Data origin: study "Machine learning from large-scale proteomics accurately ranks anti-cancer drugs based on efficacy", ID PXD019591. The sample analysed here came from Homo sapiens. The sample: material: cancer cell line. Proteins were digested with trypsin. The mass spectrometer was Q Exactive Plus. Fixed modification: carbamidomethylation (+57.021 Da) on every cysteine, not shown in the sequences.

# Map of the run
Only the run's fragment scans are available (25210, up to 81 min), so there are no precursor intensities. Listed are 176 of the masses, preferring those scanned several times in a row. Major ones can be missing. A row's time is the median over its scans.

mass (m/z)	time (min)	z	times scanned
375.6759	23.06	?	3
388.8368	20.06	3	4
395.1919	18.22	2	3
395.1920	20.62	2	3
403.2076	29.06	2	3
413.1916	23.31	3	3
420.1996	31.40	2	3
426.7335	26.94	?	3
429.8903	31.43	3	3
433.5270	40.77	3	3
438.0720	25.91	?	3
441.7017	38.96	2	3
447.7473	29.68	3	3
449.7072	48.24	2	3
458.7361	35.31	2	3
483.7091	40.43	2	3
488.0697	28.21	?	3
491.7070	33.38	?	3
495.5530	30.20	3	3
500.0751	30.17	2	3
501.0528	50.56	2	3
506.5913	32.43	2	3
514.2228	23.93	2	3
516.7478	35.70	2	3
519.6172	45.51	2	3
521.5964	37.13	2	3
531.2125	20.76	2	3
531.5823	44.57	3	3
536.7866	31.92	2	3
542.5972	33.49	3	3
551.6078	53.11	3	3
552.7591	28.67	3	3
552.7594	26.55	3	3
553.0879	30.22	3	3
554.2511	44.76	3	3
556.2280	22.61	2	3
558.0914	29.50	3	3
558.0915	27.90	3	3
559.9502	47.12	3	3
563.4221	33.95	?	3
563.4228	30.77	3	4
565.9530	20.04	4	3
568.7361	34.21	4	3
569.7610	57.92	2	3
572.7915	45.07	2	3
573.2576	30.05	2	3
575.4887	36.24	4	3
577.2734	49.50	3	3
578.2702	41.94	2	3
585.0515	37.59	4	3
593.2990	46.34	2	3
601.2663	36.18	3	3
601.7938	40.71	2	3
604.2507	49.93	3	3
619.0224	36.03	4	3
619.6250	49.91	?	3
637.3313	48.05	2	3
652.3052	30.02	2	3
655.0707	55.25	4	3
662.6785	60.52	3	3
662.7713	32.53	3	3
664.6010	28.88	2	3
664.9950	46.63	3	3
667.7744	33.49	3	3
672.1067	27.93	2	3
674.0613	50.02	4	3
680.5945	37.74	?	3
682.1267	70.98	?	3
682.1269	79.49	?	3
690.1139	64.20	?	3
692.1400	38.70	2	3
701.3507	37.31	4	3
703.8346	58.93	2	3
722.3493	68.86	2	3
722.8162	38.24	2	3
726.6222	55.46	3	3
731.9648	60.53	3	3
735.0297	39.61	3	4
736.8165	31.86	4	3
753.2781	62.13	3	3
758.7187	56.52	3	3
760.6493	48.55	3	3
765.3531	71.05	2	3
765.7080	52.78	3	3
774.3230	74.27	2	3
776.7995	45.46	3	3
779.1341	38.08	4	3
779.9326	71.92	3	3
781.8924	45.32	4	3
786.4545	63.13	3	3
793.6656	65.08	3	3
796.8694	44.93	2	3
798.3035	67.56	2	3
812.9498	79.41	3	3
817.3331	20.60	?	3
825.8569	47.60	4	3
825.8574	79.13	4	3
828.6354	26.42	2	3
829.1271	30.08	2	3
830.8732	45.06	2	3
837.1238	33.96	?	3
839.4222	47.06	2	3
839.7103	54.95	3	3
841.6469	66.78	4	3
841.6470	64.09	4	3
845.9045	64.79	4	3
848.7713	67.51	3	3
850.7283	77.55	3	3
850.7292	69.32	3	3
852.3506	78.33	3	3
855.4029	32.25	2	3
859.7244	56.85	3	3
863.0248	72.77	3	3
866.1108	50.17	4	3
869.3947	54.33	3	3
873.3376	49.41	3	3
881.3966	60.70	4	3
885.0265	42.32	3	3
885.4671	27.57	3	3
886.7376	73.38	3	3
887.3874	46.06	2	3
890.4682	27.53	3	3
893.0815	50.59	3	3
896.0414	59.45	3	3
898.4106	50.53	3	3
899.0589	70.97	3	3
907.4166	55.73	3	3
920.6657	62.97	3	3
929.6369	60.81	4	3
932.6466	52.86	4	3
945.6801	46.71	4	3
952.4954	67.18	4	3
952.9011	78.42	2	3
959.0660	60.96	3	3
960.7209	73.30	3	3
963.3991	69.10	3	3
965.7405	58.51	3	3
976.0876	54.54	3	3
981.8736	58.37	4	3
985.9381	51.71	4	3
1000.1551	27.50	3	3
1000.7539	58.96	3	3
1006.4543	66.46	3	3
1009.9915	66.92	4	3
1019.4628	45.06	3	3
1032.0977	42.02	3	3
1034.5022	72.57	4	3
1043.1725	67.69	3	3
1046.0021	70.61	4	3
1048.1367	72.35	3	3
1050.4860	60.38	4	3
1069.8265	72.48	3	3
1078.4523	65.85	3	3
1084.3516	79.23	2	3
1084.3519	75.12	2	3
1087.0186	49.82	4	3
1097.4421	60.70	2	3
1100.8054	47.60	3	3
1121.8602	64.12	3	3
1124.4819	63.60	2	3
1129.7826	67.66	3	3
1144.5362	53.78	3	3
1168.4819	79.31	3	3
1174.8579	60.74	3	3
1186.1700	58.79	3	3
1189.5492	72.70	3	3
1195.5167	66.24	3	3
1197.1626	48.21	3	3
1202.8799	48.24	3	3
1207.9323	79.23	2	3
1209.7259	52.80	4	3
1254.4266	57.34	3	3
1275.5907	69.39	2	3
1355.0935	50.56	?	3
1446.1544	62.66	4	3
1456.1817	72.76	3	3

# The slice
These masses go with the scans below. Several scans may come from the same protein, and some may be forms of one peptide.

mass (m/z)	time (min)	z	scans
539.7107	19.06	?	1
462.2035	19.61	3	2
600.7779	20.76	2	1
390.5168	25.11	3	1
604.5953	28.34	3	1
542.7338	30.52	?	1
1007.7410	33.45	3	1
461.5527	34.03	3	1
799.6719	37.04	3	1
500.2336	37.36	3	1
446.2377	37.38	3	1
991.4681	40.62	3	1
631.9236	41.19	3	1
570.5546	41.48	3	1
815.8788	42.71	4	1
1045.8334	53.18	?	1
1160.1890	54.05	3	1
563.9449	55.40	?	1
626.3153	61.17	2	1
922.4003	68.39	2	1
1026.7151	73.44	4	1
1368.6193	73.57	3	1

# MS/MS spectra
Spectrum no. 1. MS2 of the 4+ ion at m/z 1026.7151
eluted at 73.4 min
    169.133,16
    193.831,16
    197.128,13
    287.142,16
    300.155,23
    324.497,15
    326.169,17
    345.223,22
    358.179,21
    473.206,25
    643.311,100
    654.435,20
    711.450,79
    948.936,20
Rank 1: (ac)-MLADLGLIGTIGEDDEVPVEPESDS(ph)GDEEEEGPIVLGR
P(correct): 25%
Alternatives: (ac)-MLADLGLIGTIGEDDEVPVEPES(ph)DSGDEEEEGPIVLGR (prob. 25%); (ac)-MLADLGLIGT(ph)IGEDDEVPVEPESDSGDEEEEGPIVLGR (prob. 5%)
Protein: Probable ATP-dependent RNA helicase DDX27 (DDX27, Q96GQ7), if the peptide is right
Annotation, assuming the first:
VP-CO internal: 169.133
VP internal: 197.128
b(2): 287.142
LAD internal: 300.155
EVP internal: 326.169
y(3): 345.223
b(3): 358.179
b(4): 473.206
b(6): 643.311
y(6): 654.435
y(7): 711.450

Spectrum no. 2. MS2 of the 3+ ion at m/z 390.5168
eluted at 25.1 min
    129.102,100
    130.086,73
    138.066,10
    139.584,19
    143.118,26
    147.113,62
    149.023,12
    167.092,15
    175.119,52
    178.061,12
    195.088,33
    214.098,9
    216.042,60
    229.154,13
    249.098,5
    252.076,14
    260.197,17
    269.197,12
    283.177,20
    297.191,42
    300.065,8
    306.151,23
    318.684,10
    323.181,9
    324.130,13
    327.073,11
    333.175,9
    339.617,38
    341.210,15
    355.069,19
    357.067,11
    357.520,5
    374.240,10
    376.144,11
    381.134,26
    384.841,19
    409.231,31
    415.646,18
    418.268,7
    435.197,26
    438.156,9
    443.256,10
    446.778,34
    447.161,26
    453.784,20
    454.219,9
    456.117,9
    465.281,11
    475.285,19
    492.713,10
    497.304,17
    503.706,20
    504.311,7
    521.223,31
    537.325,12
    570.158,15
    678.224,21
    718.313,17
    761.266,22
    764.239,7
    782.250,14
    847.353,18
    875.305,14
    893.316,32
Rank 1: KGHEY(ph)TNIK
P(correct): 99%
Protein: Tyrosine-protein phosphatase non-receptor type 11 (PTPN11, Q06124)
Annotation:
y(1)-H2O: 129.102
y(1)-NH3: 130.086
y(1): 147.113
immonium Y(ph): 216.042
y(2): 260.197
b(3)-NH3: 306.151
b(3): 323.181
GHE internal: 324.130
b(5)-NH3 2+: 339.617
y(3): 374.240
precursor-NH3 3+: 384.841
b(4)-NH3: 435.197
b(7)-NH3 2+: 447.161
y(4): 475.285
y(7) 2+: 492.713
b(8)-NH3 2+: 503.706
y(8) 2+: 521.223
b(5)-NH3: 678.224
y(5): 718.313
y(6): 847.353
b(7)-NH3: 893.316

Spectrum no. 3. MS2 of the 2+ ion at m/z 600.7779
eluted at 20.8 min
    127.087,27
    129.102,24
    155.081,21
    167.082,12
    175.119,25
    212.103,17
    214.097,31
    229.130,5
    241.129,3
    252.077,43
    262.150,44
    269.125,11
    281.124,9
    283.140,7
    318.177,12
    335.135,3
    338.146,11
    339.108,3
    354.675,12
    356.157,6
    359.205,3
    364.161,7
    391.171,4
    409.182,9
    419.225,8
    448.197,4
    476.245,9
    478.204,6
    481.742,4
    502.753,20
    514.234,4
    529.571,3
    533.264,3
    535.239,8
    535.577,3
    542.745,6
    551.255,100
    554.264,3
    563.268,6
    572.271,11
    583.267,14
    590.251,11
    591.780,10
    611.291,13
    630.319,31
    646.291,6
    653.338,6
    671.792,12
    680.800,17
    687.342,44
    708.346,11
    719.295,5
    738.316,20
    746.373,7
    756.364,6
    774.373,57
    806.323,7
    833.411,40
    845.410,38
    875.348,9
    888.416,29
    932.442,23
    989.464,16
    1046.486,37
Rank 1: GPGGSASGPGGTGGGK
P(correct): 90%
Protein: Glycogen synthase kinase-3 alpha (GSK3A, P49840)
Annotation:
a(2): 127.087
y(1)-H2O: 129.102
b(2): 155.081
b(3): 212.103
a(4): 241.129
b(4): 269.125
y(4): 318.177
b(5)-H2O: 338.146
b(5): 356.157
b(6)-H2O: 409.182
y(5): 419.225
y(6): 476.245
y(7): 533.264
y(15)-H2O 2+: 563.268
y(15) 2+: 572.271
precursor-H2O 2+: 591.780
y(8): 630.319
y(9): 687.342
y(10)-H2O: 756.364
y(10): 774.373
y(11): 845.410
y(12): 932.442
y(13): 989.464
y(14): 1046.486

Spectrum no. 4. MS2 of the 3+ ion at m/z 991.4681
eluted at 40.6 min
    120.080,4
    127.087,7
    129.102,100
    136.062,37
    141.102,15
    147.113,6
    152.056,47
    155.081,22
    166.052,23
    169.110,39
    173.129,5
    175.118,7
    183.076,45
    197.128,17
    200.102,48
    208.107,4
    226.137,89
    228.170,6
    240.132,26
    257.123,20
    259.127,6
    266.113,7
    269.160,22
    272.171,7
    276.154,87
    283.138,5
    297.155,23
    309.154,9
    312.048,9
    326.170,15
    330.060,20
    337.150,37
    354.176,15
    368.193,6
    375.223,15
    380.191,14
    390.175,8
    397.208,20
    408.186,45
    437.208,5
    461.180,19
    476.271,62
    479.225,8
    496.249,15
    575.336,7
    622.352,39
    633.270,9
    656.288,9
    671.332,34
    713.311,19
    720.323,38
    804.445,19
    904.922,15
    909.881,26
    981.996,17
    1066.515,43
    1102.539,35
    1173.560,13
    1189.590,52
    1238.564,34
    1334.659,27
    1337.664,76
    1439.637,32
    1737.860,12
Rank 1: AQGPAASAEEPKPVEAPAANS(ph)DQTVTVKE
P(correct): 95%
Protein: Brain acid soluble protein 1 (BASP1, P80723)
Annotation:
b(2)-NH3: 183.076
b(2): 200.102
PAA internal: 240.132
b(3): 257.123
y(2)-NH3: 259.127
y(2): 276.154
QGP internal: 283.138
GPAA internal: 297.155
PVE internal: 326.170
b(4)-NH3: 337.150
b(4): 354.176
y(3): 375.223
PVEA internal: 397.208
b(5)-NH3: 408.186
y(4): 476.271
b(6)-NH3: 479.225
b(6): 496.249
y(5): 575.336
PKPVEA internal: 622.352
y(13)-H3PO4 2+: 671.332
y(13) 2+: 720.323
y(7): 804.445
y(10)-H3PO4: 1102.539
y(13): 1439.637
y(17)-H3PO4: 1737.860

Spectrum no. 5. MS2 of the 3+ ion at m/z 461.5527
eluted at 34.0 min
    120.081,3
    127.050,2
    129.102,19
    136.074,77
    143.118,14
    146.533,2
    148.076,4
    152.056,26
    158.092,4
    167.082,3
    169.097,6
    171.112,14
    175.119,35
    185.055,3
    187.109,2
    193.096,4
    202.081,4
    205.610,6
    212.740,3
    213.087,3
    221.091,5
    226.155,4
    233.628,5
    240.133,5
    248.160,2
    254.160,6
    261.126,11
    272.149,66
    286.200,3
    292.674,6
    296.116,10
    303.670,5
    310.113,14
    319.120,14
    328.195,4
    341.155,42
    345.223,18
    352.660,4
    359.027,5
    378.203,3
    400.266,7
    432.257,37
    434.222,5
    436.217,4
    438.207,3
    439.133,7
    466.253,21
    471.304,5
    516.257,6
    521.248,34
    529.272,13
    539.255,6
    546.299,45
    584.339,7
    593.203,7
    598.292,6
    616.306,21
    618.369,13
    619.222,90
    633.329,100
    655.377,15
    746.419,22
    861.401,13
Rank 1: RDS(ph)PTLSNSGIR
P(correct): 99%
Protein: Endoplasmic reticulum transmembrane helix translocase (ATP13A1, Q9HD20)
Annotation:
GI-CO internal: 143.118
y(1)-NH3: 158.092
GI internal: 171.112
y(1): 175.119
SN internal: 202.081
b(5)-H2O 2+: 310.113
b(5) 2+: 319.120
y(3)-NH3: 328.195
b(3)-H3PO4: 341.155
y(3): 345.223
y(4): 432.257
b(4)-H3PO4: 438.207
b(3): 439.133
y(5)-NH3: 529.272
b(5)-H3PO4: 539.255
y(5): 546.299
y(6)-NH3: 616.306
b(5)-H2O: 619.222
y(6): 633.329
y(7): 746.419

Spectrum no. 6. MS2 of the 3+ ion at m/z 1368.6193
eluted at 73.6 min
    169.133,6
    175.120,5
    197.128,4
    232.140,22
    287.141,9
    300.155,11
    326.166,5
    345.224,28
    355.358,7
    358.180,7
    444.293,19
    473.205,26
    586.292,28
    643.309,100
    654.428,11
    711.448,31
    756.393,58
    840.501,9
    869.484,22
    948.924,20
Rank 1: (ac)-MLADLGLIGTIGEDDEVPVEPESDS(ph)GDEEEEGPIVLGR
P(correct): 45%
Alternatives: (ac)-MLADLGLIGTIGEDDEVPVEPES(ph)DSGDEEEEGPIVLGR (prob. 40%)
Protein: Probable ATP-dependent RNA helicase DDX27 (DDX27, Q96GQ7)
Annotation, assuming the first:
VP-CO internal: 169.133
y(1): 175.120
VP internal: 197.128
y(2): 232.140
b(2): 287.141
LAD internal: 300.155
y(3): 345.224
b(3): 358.180
y(4): 444.293
b(4): 473.205
b(5): 586.292
b(6): 643.309
y(6): 654.428
y(7): 711.448
b(7): 756.393
y(8): 840.501
b(8): 869.484
y(18)-H3PO4 2+: 948.924

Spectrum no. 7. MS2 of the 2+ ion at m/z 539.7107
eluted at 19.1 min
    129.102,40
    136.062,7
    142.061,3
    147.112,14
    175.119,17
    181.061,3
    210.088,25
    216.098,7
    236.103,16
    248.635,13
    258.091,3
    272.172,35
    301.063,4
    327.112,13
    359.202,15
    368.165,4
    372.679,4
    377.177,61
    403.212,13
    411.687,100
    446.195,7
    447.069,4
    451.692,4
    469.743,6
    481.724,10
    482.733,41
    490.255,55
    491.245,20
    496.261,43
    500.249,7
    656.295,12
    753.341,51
Rank 1: ASS(ph)PCHSPR
P(correct): 98%
Protein: Kinesin-like protein KIF18B (KIF18B, Q86Y91)
Annotation:
y(1): 175.119
y(4) 2+: 248.635
PC internal: 258.091
y(2): 272.172
y(3): 359.202
y(6) 2+: 377.177
y(7)-H3PO4 2+: 411.687
y(4): 496.261
y(5): 656.295
y(6): 753.341

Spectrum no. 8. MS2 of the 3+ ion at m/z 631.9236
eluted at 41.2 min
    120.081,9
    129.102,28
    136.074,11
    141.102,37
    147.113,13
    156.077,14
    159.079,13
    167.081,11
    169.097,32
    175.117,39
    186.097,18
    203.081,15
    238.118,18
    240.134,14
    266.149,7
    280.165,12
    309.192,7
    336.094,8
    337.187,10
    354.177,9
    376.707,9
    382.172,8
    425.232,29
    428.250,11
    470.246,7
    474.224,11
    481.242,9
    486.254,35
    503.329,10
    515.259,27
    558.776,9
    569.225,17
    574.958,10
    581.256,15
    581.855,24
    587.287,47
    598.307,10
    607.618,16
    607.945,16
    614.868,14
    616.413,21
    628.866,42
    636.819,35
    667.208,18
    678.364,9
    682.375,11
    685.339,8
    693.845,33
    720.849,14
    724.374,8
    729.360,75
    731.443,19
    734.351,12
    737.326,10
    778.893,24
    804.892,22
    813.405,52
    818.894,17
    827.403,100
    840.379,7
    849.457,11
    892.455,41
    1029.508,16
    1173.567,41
Rank 1: (ac)-ADS(ph)RDPASDQMQHWK
P(correct): 90%
Protein: Catalase (CAT, P04040)
Annotation:
y(1)-H2O: 129.102
y(1): 147.113
y(3): 470.246
b(5)-H3PO4: 569.225
y(4): 598.307
b(5): 667.208
y(5): 729.360
b(7)-H3PO4: 737.326
y(6)-NH3: 840.379

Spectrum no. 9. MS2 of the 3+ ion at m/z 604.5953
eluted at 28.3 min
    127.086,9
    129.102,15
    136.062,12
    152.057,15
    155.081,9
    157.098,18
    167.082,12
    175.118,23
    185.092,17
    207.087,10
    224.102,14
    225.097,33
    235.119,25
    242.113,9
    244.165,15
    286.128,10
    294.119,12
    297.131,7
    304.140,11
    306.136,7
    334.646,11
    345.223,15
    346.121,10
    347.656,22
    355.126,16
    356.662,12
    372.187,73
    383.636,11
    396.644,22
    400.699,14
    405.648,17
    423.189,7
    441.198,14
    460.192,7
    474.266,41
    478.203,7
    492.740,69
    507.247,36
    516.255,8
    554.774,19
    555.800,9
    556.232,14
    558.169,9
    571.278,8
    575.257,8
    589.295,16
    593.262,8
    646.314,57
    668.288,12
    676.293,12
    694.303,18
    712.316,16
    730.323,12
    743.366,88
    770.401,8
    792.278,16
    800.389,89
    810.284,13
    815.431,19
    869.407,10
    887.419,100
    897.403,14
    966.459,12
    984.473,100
Rank 1: HPS(ph)HSTTPSGPGDEVAR
P(correct): 65%
Alternatives: HPSHS(ph)TTPSGPGDEVAR (prob. 25%)
Protein: Arfaptin-2 (ARFIP2, P53365)
Annotation, assuming the first:
GP-CO internal: 127.086
GP internal: 155.081
PS-CO internal: 157.098
PS-H2O internal: 167.082
y(1): 175.118
PS internal: 185.092
HS-H2O internal: 207.087
PSG-H2O internal: 224.102
HS internal: 225.097
b(2): 235.119
PSG internal: 242.113
b(3)-H3PO4: 304.140
y(3): 345.223
b(6)-H2O 2+: 355.126
y(7) 2+: 372.187
y(8) 2+: 400.699
b(7)-H2O 2+: 405.648
b(4)-H3PO4: 441.198
y(4): 474.266
y(10) 2+: 492.740
y(5)-H2O: 571.278
y(5): 589.295
y(6): 646.314
b(7)-H3PO4: 730.323
y(7): 743.366
y(8): 800.389
b(7)-H2O: 810.284
y(9)-H2O: 869.407
y(9): 887.419
y(10)-H2O: 966.459
y(10): 984.473

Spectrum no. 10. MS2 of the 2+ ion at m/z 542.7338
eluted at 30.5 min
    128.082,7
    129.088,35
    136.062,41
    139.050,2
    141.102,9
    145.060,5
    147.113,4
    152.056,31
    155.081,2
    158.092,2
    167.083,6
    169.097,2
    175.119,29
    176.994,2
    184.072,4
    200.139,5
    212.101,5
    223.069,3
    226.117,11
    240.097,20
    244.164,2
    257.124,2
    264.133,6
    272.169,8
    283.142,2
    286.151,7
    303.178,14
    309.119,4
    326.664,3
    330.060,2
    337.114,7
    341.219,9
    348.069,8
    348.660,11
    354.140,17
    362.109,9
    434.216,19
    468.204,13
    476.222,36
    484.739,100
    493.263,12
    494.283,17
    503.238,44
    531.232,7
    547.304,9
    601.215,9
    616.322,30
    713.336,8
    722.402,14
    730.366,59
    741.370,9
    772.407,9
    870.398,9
Rank 1: QQNIS(ph)MQR
P(correct): 99%
Protein: Pericentriolar material 1 protein (PCM1, Q15154)
Annotation:
y(1)-NH3: 158.092
y(1): 175.119
b(2)-NH3: 240.097
b(2): 257.124
y(2)-NH3: 286.151
y(2): 303.178
b(3)-NH3: 354.140
y(3): 434.216
y(4)-H3PO4: 503.238
y(4): 601.215
y(5)-H3PO4: 616.322
y(6)-H3PO4: 730.366

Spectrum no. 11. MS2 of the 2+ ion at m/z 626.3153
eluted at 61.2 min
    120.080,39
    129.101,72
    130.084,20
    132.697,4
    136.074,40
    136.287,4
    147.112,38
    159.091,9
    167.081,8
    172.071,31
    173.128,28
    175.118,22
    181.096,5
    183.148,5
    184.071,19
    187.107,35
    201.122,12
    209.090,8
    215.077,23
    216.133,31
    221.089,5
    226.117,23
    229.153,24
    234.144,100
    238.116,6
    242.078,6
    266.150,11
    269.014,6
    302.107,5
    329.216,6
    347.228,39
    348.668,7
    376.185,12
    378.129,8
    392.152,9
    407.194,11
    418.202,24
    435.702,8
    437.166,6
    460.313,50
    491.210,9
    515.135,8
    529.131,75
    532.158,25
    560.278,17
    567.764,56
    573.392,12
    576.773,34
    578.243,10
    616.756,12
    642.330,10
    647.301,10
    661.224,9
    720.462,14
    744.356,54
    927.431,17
Rank 1: (carb)-GNSDDFILISK
P(correct): 90%
Protein: TBC1 domain family member 5 (TBC1D5, Q92609)
Annotation:
immonium F: 120.080
y(1)-H2O: 129.101
y(1)-NH3: 130.084
y(1): 147.112
b(2): 215.077
y(2)-H2O: 216.133
y(2): 234.144
b(3): 302.107
y(3)-H2O: 329.216
y(3): 347.228
DFI internal: 376.185
DDF internal: 378.129
y(4): 460.313
DDFI internal: 491.210
b(5)-NH3: 515.135
b(5): 532.158
y(5): 573.392
b(6)-H2O: 661.224
y(6): 720.462

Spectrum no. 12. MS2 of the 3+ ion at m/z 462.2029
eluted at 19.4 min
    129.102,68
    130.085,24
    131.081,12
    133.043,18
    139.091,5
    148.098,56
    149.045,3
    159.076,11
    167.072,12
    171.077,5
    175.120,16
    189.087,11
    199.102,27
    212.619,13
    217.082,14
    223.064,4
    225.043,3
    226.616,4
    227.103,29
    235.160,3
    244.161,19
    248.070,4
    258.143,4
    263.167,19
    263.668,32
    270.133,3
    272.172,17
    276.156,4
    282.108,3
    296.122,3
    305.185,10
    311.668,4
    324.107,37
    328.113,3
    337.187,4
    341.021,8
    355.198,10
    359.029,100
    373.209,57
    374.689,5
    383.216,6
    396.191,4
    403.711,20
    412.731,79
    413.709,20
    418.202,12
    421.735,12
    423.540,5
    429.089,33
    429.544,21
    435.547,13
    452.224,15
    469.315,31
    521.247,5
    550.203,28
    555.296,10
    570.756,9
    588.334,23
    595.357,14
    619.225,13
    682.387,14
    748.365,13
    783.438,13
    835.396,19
Rank 1: RS(ph)PESCSKPEK
P(correct): 99%
Protein: Protein ENL (MLLT1, Q03111)
Annotation:
y(1)-H2O: 129.102
y(1)-NH3: 130.085
immonium C(cam): 133.043
b(4)-H3PO4 2+: 226.616
y(2)-H2O: 258.143
b(5)-H3PO4 2+: 270.133
y(2): 276.156
b(2): 324.107
y(3)-H2O: 355.198
y(3): 373.209
y(6) 2+: 374.689
y(7) 2+: 418.202
precursor-H3PO4 3+: 429.544
b(4)-H3PO4: 452.224
b(4): 550.203
b(10)-H3PO4 2+: 570.756
y(5): 588.334
b(5)-H2O: 619.225
y(6): 748.365
y(7): 835.396

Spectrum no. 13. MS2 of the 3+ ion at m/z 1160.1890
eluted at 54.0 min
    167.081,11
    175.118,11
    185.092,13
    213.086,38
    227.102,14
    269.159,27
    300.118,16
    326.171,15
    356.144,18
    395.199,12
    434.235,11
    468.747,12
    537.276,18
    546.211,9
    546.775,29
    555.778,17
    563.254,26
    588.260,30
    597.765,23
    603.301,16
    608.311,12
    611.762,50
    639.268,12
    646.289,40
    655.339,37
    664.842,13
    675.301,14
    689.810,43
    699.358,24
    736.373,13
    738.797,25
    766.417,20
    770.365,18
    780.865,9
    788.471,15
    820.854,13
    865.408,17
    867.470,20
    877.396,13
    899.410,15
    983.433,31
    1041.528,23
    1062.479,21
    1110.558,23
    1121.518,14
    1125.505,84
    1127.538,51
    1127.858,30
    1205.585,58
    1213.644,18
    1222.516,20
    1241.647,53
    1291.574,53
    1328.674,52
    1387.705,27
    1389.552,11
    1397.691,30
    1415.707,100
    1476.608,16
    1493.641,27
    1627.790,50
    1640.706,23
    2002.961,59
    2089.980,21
Rank 1: RPPSQSLTSSSLSSPDIFDSPS(ph)PEEDKEEHI
P(correct): 99%
Protein: SH3 domain-containing kinase-binding protein 1 (SH3KBP1, Q96B97)
Annotation:
PS-H2O internal: 167.081
PS internal: 185.092
PD internal: 213.086
PE internal: 227.102
y(2): 269.159
SPD internal: 300.118
PDI internal: 326.171
PEE internal: 356.144
b(8) 2+: 434.235
b(9)-H2O 2+: 468.747
b(11)-H2O 2+: 555.778
y(9) 2+: 563.254
PDIFD internal: 588.260
y(10)-H3PO4 2+: 597.765
y(11)-H3PO4 2+: 646.289
y(5): 655.339
b(13) 2+: 664.842
y(12)-H3PO4 2+: 689.810
b(14)-H2O 2+: 699.358
y(12) 2+: 738.797
b(7): 766.417
y(6): 770.365
y(14)-H3PO4 2+: 820.854
b(8): 867.470
y(15)-H3PO4 2+: 877.396
y(7): 899.410
y(17)-H3PO4 2+: 983.433
b(10): 1041.528
b(11)-H2O: 1110.558
y(9): 1125.505
precursor-H3PO4 3+: 1127.538
a(12): 1213.644
b(12): 1241.647
y(11)-H3PO4: 1291.574
b(13): 1328.674
a(14): 1387.705
y(11): 1389.552
b(14)-H2O: 1397.691
b(14): 1415.707
y(13)-H3PO4: 1493.641
b(16): 1627.790
y(14)-H3PO4: 1640.706
b(19): 2002.961
b(20): 2089.980

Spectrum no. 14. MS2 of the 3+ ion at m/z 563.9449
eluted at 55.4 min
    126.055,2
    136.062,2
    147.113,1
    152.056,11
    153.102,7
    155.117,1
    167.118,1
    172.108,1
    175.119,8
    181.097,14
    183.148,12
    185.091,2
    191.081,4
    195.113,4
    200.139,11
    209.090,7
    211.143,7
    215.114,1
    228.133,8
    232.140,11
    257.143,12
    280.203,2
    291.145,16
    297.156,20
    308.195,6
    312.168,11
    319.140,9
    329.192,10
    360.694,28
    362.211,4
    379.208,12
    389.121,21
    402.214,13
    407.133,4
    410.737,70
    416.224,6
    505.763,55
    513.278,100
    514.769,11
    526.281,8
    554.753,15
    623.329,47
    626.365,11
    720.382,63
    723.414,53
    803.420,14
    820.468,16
Rank 1: NLS(ph)LSSSTPPLPSPGR
P(correct): 35%
Alternatives: NLSLS(ph)SSTPPLPSPGR (prob. 20%); NLSLSS(ph)STPPLPSPGR (prob. 20%); NLSLSSS(ph)TPPLPSPGR (prob. 15%)
Protein: WAS/WASL-interacting protein family member 1 (WIPF1, O43516)
Annotation, assuming the first:
PP-CO internal: 167.118
y(1): 175.119
PL-CO internal: 183.148
PS internal: 185.091
PP internal: 195.113
a(2): 200.139
PL internal: 211.143
y(2)-NH3: 215.114
b(2): 228.133
y(2): 232.140
y(5) 2+: 257.143
b(3)-H3PO4: 297.156
PPL internal: 308.195
y(3)-NH3: 312.168
y(3): 329.192
y(7) 2+: 362.211
y(8) 2+: 410.737
y(4): 416.224
y(5): 513.278
y(6): 626.365
y(7): 723.414
y(8): 820.468

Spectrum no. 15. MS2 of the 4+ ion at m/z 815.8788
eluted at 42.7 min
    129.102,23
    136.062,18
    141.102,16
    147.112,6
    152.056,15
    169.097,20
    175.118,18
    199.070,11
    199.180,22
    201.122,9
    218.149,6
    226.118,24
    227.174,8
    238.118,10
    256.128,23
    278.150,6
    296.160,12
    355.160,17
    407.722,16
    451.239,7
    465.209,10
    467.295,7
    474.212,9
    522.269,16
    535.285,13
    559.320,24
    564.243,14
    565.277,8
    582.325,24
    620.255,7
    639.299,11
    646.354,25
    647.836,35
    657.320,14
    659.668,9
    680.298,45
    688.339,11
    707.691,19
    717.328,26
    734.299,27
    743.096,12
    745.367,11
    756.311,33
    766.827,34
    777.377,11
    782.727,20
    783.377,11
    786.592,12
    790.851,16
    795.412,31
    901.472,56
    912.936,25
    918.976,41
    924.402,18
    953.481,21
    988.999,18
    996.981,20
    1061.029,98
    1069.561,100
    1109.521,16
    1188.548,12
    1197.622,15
Rank 1: KAS(ph)VVDPSTESSPAPQEGSEQPASPASPLSSR
P(correct): 90%
Protein: TBC1 domain family member 9B (TBC1D9B, Q66K14)
Annotation:
y(1): 175.118
SPA-H2O internal: 238.118
SPA internal: 256.128
PQE internal: 355.160
y(8) 2+: 407.722
y(9) 2+: 451.239
b(5)-H3PO4: 467.295
b(9)-H2O 2+: 474.212
y(11) 2+: 535.285
y(5): 559.320
b(5): 565.277
b(6)-H3PO4: 582.325
y(6): 646.354
b(6): 680.298
y(9): 901.472
y(18) 2+: 912.936
b(18) 2+: 924.402
y(20) 2+: 996.981
y(11): 1069.561
y(12): 1197.622

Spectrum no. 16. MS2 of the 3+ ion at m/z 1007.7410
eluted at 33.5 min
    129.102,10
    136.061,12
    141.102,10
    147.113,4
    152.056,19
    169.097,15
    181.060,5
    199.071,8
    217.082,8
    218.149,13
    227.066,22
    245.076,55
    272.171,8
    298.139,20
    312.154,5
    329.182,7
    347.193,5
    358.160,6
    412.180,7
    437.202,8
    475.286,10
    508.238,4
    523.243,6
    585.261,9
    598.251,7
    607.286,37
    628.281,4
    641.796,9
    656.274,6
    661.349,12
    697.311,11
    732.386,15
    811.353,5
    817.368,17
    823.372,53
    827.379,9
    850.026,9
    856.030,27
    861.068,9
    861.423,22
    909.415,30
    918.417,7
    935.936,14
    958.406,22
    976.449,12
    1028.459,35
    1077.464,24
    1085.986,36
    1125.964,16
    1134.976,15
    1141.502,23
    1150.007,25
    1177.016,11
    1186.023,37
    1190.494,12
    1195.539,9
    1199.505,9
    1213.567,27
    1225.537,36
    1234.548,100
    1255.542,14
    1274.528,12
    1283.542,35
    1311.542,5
Rank 1: EDLPAENGETKTEES(ph)PAS(ph)DEAGEKEAK
P(correct): 85%
Alternatives: EDLPAENGETKT(ph)EESPAS(ph)DEAGEKEAK (prob. 5%); EDLPAENGET(ph)KTEESPAS(ph)DEAGEKEAK (prob. 5%)
Protein: Non-histone chromosomal protein HMG-14 (HMGN1, P05114)
Annotation, assuming the first:
y(1)-H2O: 129.102
y(1): 147.113
a(2): 217.082
y(2): 218.149
b(2)-H2O: 227.066
b(2): 245.076
PAE internal: 298.139
y(3)-H2O: 329.182
y(3): 347.193
b(3): 358.160
PAEN internal: 412.180
b(4)-H2O: 437.202
y(4): 475.286
b(5)-H2O: 508.238
y(10)-H3PO4 2+: 523.243
y(12)-H3PO4 2+: 607.286
y(12) 2+: 656.274
y(6): 661.349
y(7): 732.386
y(8): 861.423
y(9): 976.449
y(21)-H3PO4 2+: 1134.976
y(22)-H3PO4 2+: 1199.505
y(12)-H3PO4: 1213.567
y(24)-H3PO4 2+: 1283.542
y(12): 1311.542

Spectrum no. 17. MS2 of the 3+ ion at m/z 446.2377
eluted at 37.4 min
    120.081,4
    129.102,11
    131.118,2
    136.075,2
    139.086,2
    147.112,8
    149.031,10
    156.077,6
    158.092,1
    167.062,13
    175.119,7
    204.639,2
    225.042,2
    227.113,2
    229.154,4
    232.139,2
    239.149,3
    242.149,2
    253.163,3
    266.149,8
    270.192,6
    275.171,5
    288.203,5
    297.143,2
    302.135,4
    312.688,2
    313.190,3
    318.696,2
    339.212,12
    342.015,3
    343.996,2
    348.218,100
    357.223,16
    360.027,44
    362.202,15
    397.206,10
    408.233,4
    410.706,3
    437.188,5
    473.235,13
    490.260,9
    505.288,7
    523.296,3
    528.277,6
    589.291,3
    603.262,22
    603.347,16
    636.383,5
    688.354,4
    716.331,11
Rank 1: IRS(ph)PSLLQSGAK
P(correct): 90%
Alternatives: IRSPS(ph)LLQSGAK (prob. 5%)
Protein: Myb-binding protein 1A (MYBBP1A, Q9BQG0)
Annotation, assuming the first:
y(1)-H2O: 129.102
y(1): 147.112
b(2)-NH3: 253.163
b(2): 270.192
y(3): 275.171
b(5)-H2O 2+: 302.135
b(6)-H3PO4 2+: 318.696
b(3)-H3PO4: 339.212
y(4): 362.202
b(3): 437.188
y(5)-NH3: 473.235
y(5): 490.260
b(5)-H3PO4: 523.296
b(5)-H2O: 603.262
y(6): 603.347
b(6)-H3PO4: 636.383

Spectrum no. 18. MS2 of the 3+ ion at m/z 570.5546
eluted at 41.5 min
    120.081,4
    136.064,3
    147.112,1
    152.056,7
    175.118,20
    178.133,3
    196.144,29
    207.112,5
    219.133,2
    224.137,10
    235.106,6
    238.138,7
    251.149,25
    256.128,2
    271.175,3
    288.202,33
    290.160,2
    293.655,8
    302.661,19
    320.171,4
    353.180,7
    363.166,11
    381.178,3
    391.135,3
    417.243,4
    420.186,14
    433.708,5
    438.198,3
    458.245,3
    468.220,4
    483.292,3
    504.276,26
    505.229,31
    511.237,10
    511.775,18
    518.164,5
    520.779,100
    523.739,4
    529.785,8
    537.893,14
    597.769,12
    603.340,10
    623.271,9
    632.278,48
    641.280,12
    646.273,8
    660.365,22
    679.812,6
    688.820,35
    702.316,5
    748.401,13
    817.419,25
Rank 1: HLS(ph)MQS(ph)FDESGRR
P(correct): 99%
Protein: Ninein (NIN, Q8N4C6)
Annotation:
immonium F: 120.081
y(1): 175.118
y(4) 2+: 238.138
b(2): 251.149
y(5)-H2O 2+: 293.655
y(5) 2+: 302.661
b(3)-H3PO4: 320.171
y(7) 2+: 433.708
y(4)-NH3: 458.245
y(8)-H3PO4 2+: 468.220
precursor-H3PO4 3+: 537.893
y(10)-H3PO4 2+: 597.769
y(6)-NH3: 702.316

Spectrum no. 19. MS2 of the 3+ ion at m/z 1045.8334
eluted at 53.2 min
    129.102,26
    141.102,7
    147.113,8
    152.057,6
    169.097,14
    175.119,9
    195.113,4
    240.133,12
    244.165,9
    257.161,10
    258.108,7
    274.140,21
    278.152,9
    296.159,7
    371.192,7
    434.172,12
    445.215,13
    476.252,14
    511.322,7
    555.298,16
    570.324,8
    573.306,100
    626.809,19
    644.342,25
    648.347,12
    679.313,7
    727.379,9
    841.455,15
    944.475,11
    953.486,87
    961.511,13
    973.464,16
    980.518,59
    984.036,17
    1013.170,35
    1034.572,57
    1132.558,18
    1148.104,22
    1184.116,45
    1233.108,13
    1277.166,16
Rank 1: KQELANSSDATLPDRPLS(ph)PPLT(ph)APPTMK
P(correct): 85%
Protein: Rap1 GTPase-activating protein 2 (RAP1GAP2, Q684P5)
Annotation:
y(1)-H2O: 129.102
AP-CO internal: 141.102
y(1): 147.113
AP internal: 169.097
PP internal: 195.113
b(2)-NH3: 240.133
b(2): 257.161
QE internal: 258.108
y(2): 278.152
PPT internal: 296.159
QEL internal: 371.192
y(4): 476.252
y(5)-H2O: 555.298
b(5): 570.324
y(5): 573.306
y(6): 644.342
y(7)-H3PO4: 727.379
b(18)-H3PO4 2+: 953.486
b(9): 973.464
precursor-H3PO4 3+: 1013.170
y(10)-H3PO4: 1034.572
y(10): 1132.558
b(23)-H3PO4 2+: 1233.108

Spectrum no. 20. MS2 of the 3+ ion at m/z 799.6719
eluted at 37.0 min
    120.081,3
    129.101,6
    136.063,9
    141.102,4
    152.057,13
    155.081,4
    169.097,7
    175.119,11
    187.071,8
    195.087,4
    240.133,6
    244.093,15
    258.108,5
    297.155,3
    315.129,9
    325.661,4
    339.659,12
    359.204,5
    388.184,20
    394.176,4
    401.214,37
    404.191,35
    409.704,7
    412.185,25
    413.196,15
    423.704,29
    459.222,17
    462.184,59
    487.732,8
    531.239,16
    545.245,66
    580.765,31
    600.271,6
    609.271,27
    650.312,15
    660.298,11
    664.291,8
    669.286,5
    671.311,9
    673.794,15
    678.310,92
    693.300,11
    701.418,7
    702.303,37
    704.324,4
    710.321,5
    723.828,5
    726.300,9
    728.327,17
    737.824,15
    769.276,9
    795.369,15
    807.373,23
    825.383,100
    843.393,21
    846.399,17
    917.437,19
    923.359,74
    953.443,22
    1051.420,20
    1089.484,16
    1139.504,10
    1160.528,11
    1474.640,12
Rank 1: HGHAGAFPAAGDAGEGAPGGGSS(ph)PER
P(correct): 85%
Alternatives: HGHAGAFPAAGDAGEGAPGGGS(ph)SPER (prob. 15%)
Protein: Proline and serine-rich protein 2 (PROSER2, Q86WR7)
Annotation, assuming the first:
immonium F: 120.081
PA-CO internal: 141.102
PG internal: 155.081
PA internal: 169.097
y(1): 175.119
DA internal: 187.071
b(2): 195.087
PAA internal: 240.133
AGD internal: 244.093
AGE internal: 258.108
PAAG internal: 297.155
AAGD internal: 315.129
b(7) 2+: 339.659
b(8) 2+: 388.184
y(3): 401.214
y(9)-H3PO4 2+: 413.196
b(9) 2+: 423.704
b(10) 2+: 459.222
y(9) 2+: 462.184
b(11) 2+: 487.732
b(6): 531.239
b(12) 2+: 545.245
b(13) 2+: 580.765
b(14)-H2O 2+: 600.271
b(14) 2+: 609.271
a(7): 650.312
b(7)-H2O: 660.298
y(7)-H3PO4: 671.311
b(15) 2+: 673.794
b(7): 678.310
b(16)-H2O 2+: 693.300
b(16) 2+: 702.303
y(8)-H3PO4: 728.327
b(17) 2+: 737.824
y(9)-H3PO4: 825.383
b(9): 846.399
b(10): 917.437
y(9): 923.359
y(11)-H3PO4: 953.443
y(11): 1051.420
b(12): 1089.484
y(13)-H3PO4: 1139.504
b(13): 1160.528
b(17): 1474.640

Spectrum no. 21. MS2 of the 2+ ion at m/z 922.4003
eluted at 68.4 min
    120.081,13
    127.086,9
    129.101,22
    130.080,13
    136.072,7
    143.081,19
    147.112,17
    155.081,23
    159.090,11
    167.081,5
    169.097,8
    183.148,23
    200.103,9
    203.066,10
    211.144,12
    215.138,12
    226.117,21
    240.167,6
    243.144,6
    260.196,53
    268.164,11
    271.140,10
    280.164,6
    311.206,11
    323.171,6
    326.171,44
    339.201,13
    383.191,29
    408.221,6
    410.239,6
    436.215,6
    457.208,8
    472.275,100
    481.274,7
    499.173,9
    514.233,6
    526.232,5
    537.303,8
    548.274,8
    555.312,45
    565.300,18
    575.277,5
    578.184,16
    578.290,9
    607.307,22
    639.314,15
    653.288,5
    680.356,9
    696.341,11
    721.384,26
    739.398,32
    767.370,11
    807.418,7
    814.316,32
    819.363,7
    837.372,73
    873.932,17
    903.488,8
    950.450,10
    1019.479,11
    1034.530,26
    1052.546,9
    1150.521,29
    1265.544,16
Rank 1: AAAGPLDMS(ph)LPST(ph)PDIK
P(correct): 98%
Protein: Cyclic AMP-dependent transcription factor ATF-7 (ATF7, P17544)
Annotation:
GP-CO internal: 127.086
y(1)-H2O: 129.101
b(2): 143.081
y(1): 147.112
GP internal: 155.081
PL-CO internal: 183.148
AAG internal: 200.103
PL internal: 211.144
AGP internal: 226.117
a(4): 243.144
y(2): 260.196
GPL internal: 268.164
b(4): 271.140
PLD internal: 326.171
AGPL internal: 339.201
GPLD internal: 383.191
PLDM internal: 457.208
y(4): 472.275
b(6): 481.274
y(5)-H3PO4: 555.312
PST(ph)PD internal: 578.184
b(7)-H2O: 578.290
y(5): 653.288
y(7)-H3PO4: 739.398
y(7)-H2O: 819.363
y(7): 837.372
y(8): 950.450
y(9)-H3PO4: 1019.479
y(10)-H3PO4: 1150.521
y(11)-H3PO4: 1265.544

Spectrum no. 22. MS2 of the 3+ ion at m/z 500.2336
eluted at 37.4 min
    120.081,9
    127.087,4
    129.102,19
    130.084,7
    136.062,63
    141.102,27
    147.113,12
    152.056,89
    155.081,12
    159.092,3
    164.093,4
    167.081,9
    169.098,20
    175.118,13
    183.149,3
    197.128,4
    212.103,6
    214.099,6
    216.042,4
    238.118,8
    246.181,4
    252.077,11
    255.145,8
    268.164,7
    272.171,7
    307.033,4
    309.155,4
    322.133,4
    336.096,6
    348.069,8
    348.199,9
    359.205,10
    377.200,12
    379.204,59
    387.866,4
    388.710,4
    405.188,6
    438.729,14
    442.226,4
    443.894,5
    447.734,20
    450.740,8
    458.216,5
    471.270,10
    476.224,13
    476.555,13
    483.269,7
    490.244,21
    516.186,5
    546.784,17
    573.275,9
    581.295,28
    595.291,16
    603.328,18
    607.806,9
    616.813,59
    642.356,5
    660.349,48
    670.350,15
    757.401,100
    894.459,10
Rank 1: APAS(ph)PTHPGLMSPR
P(correct): 99%
Protein: Forkhead box protein K1 (FOXK1, P85037)
Annotation:
PG-CO internal: 127.087
a(2): 141.102
PG internal: 155.081
b(2): 169.098
y(1): 175.118
y(2)-NH3: 255.145
PGL internal: 268.164
y(2): 272.171
b(4)-H3PO4: 309.155
PAS(ph) internal: 336.096
y(3): 359.205
y(7) 2+: 379.204
y(8)-H2O 2+: 438.729
y(8) 2+: 447.734
y(13) 3+: 476.555
y(4): 490.244
y(10) 2+: 546.784
y(11)-H3PO4 2+: 581.295
y(5): 603.328
y(12)-H3PO4 2+: 616.813
y(6): 660.349
y(7): 757.401
y(8): 894.459

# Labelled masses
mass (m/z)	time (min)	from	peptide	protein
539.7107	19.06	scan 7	ASS(ph)PCHSPR	KIF18B
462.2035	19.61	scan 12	RS(ph)PESCSKPEK	MLLT1
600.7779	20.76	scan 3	GPGGSASGPGGTGGGK	GSK3A
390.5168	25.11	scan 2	KGHEY(ph)TNIK	PTPN11
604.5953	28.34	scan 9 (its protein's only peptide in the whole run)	HPS(ph)HSTTPSGPGDEVAR (site uncertain)	ARFIP2 (rests on one peptide)
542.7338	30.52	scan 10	QQNIS(ph)MQR	PCM1
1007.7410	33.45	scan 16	EDLPAENGETKTEES(ph)PAS(ph)DEAGEKEAK (site uncertain)	HMGN1
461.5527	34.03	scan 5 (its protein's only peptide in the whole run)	RDS(ph)PTLSNSGIR	ATP13A1 (rests on one peptide)
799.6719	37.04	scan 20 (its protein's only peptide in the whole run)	HGHAGAFPAAGDAGEGAPGGGSS(ph)PER (site uncertain)	PROSER2 (rests on one peptide)
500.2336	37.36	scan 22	APAS(ph)PTHPGLMSPR	FOXK1
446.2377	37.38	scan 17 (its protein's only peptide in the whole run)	IRS(ph)PSLLQSGAK (site uncertain)	MYBBP1A (rests on one peptide)
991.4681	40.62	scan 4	AQGPAASAEEPKPVEAPAANS(ph)DQTVTVKE	BASP1
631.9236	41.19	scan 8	(ac)-ADS(ph)RDPASDQMQHWK	CAT
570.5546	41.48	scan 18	HLS(ph)MQS(ph)FDESGRR	NIN
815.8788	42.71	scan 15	KAS(ph)VVDPSTESSPAPQEGSEQPASPASPLSSR	TBC1D9B
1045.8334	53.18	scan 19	KQELANSSDATLPDRPLS(ph)PPLT(ph)APPTMK	RAP1GAP2
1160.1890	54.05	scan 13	RPPSQSLTSSSLSSPDIFDSPS(ph)PEEDKEEHI	SH3KBP1
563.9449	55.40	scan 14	NLS(ph)LSSSTPPLPSPGR (site uncertain)	WIPF1
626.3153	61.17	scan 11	(carb)-GNSDDFILISK	TBC1D5
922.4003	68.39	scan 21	AAAGPLDMS(ph)LPST(ph)PDIK	ATF7
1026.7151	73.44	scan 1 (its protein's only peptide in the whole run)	(ac)-MLADLGLIGTIGEDDEVPVEPESDS(ph)GDEEEEGPIVLGR (only a guess)	DDX27, if the peptide is right (rests on one peptide)
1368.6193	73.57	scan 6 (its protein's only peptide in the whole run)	(ac)-MLADLGLIGTIGEDDEVPVEPESDS(ph)GDEEEEGPIVLGR (site uncertain)	DDX27 (rests on one peptide)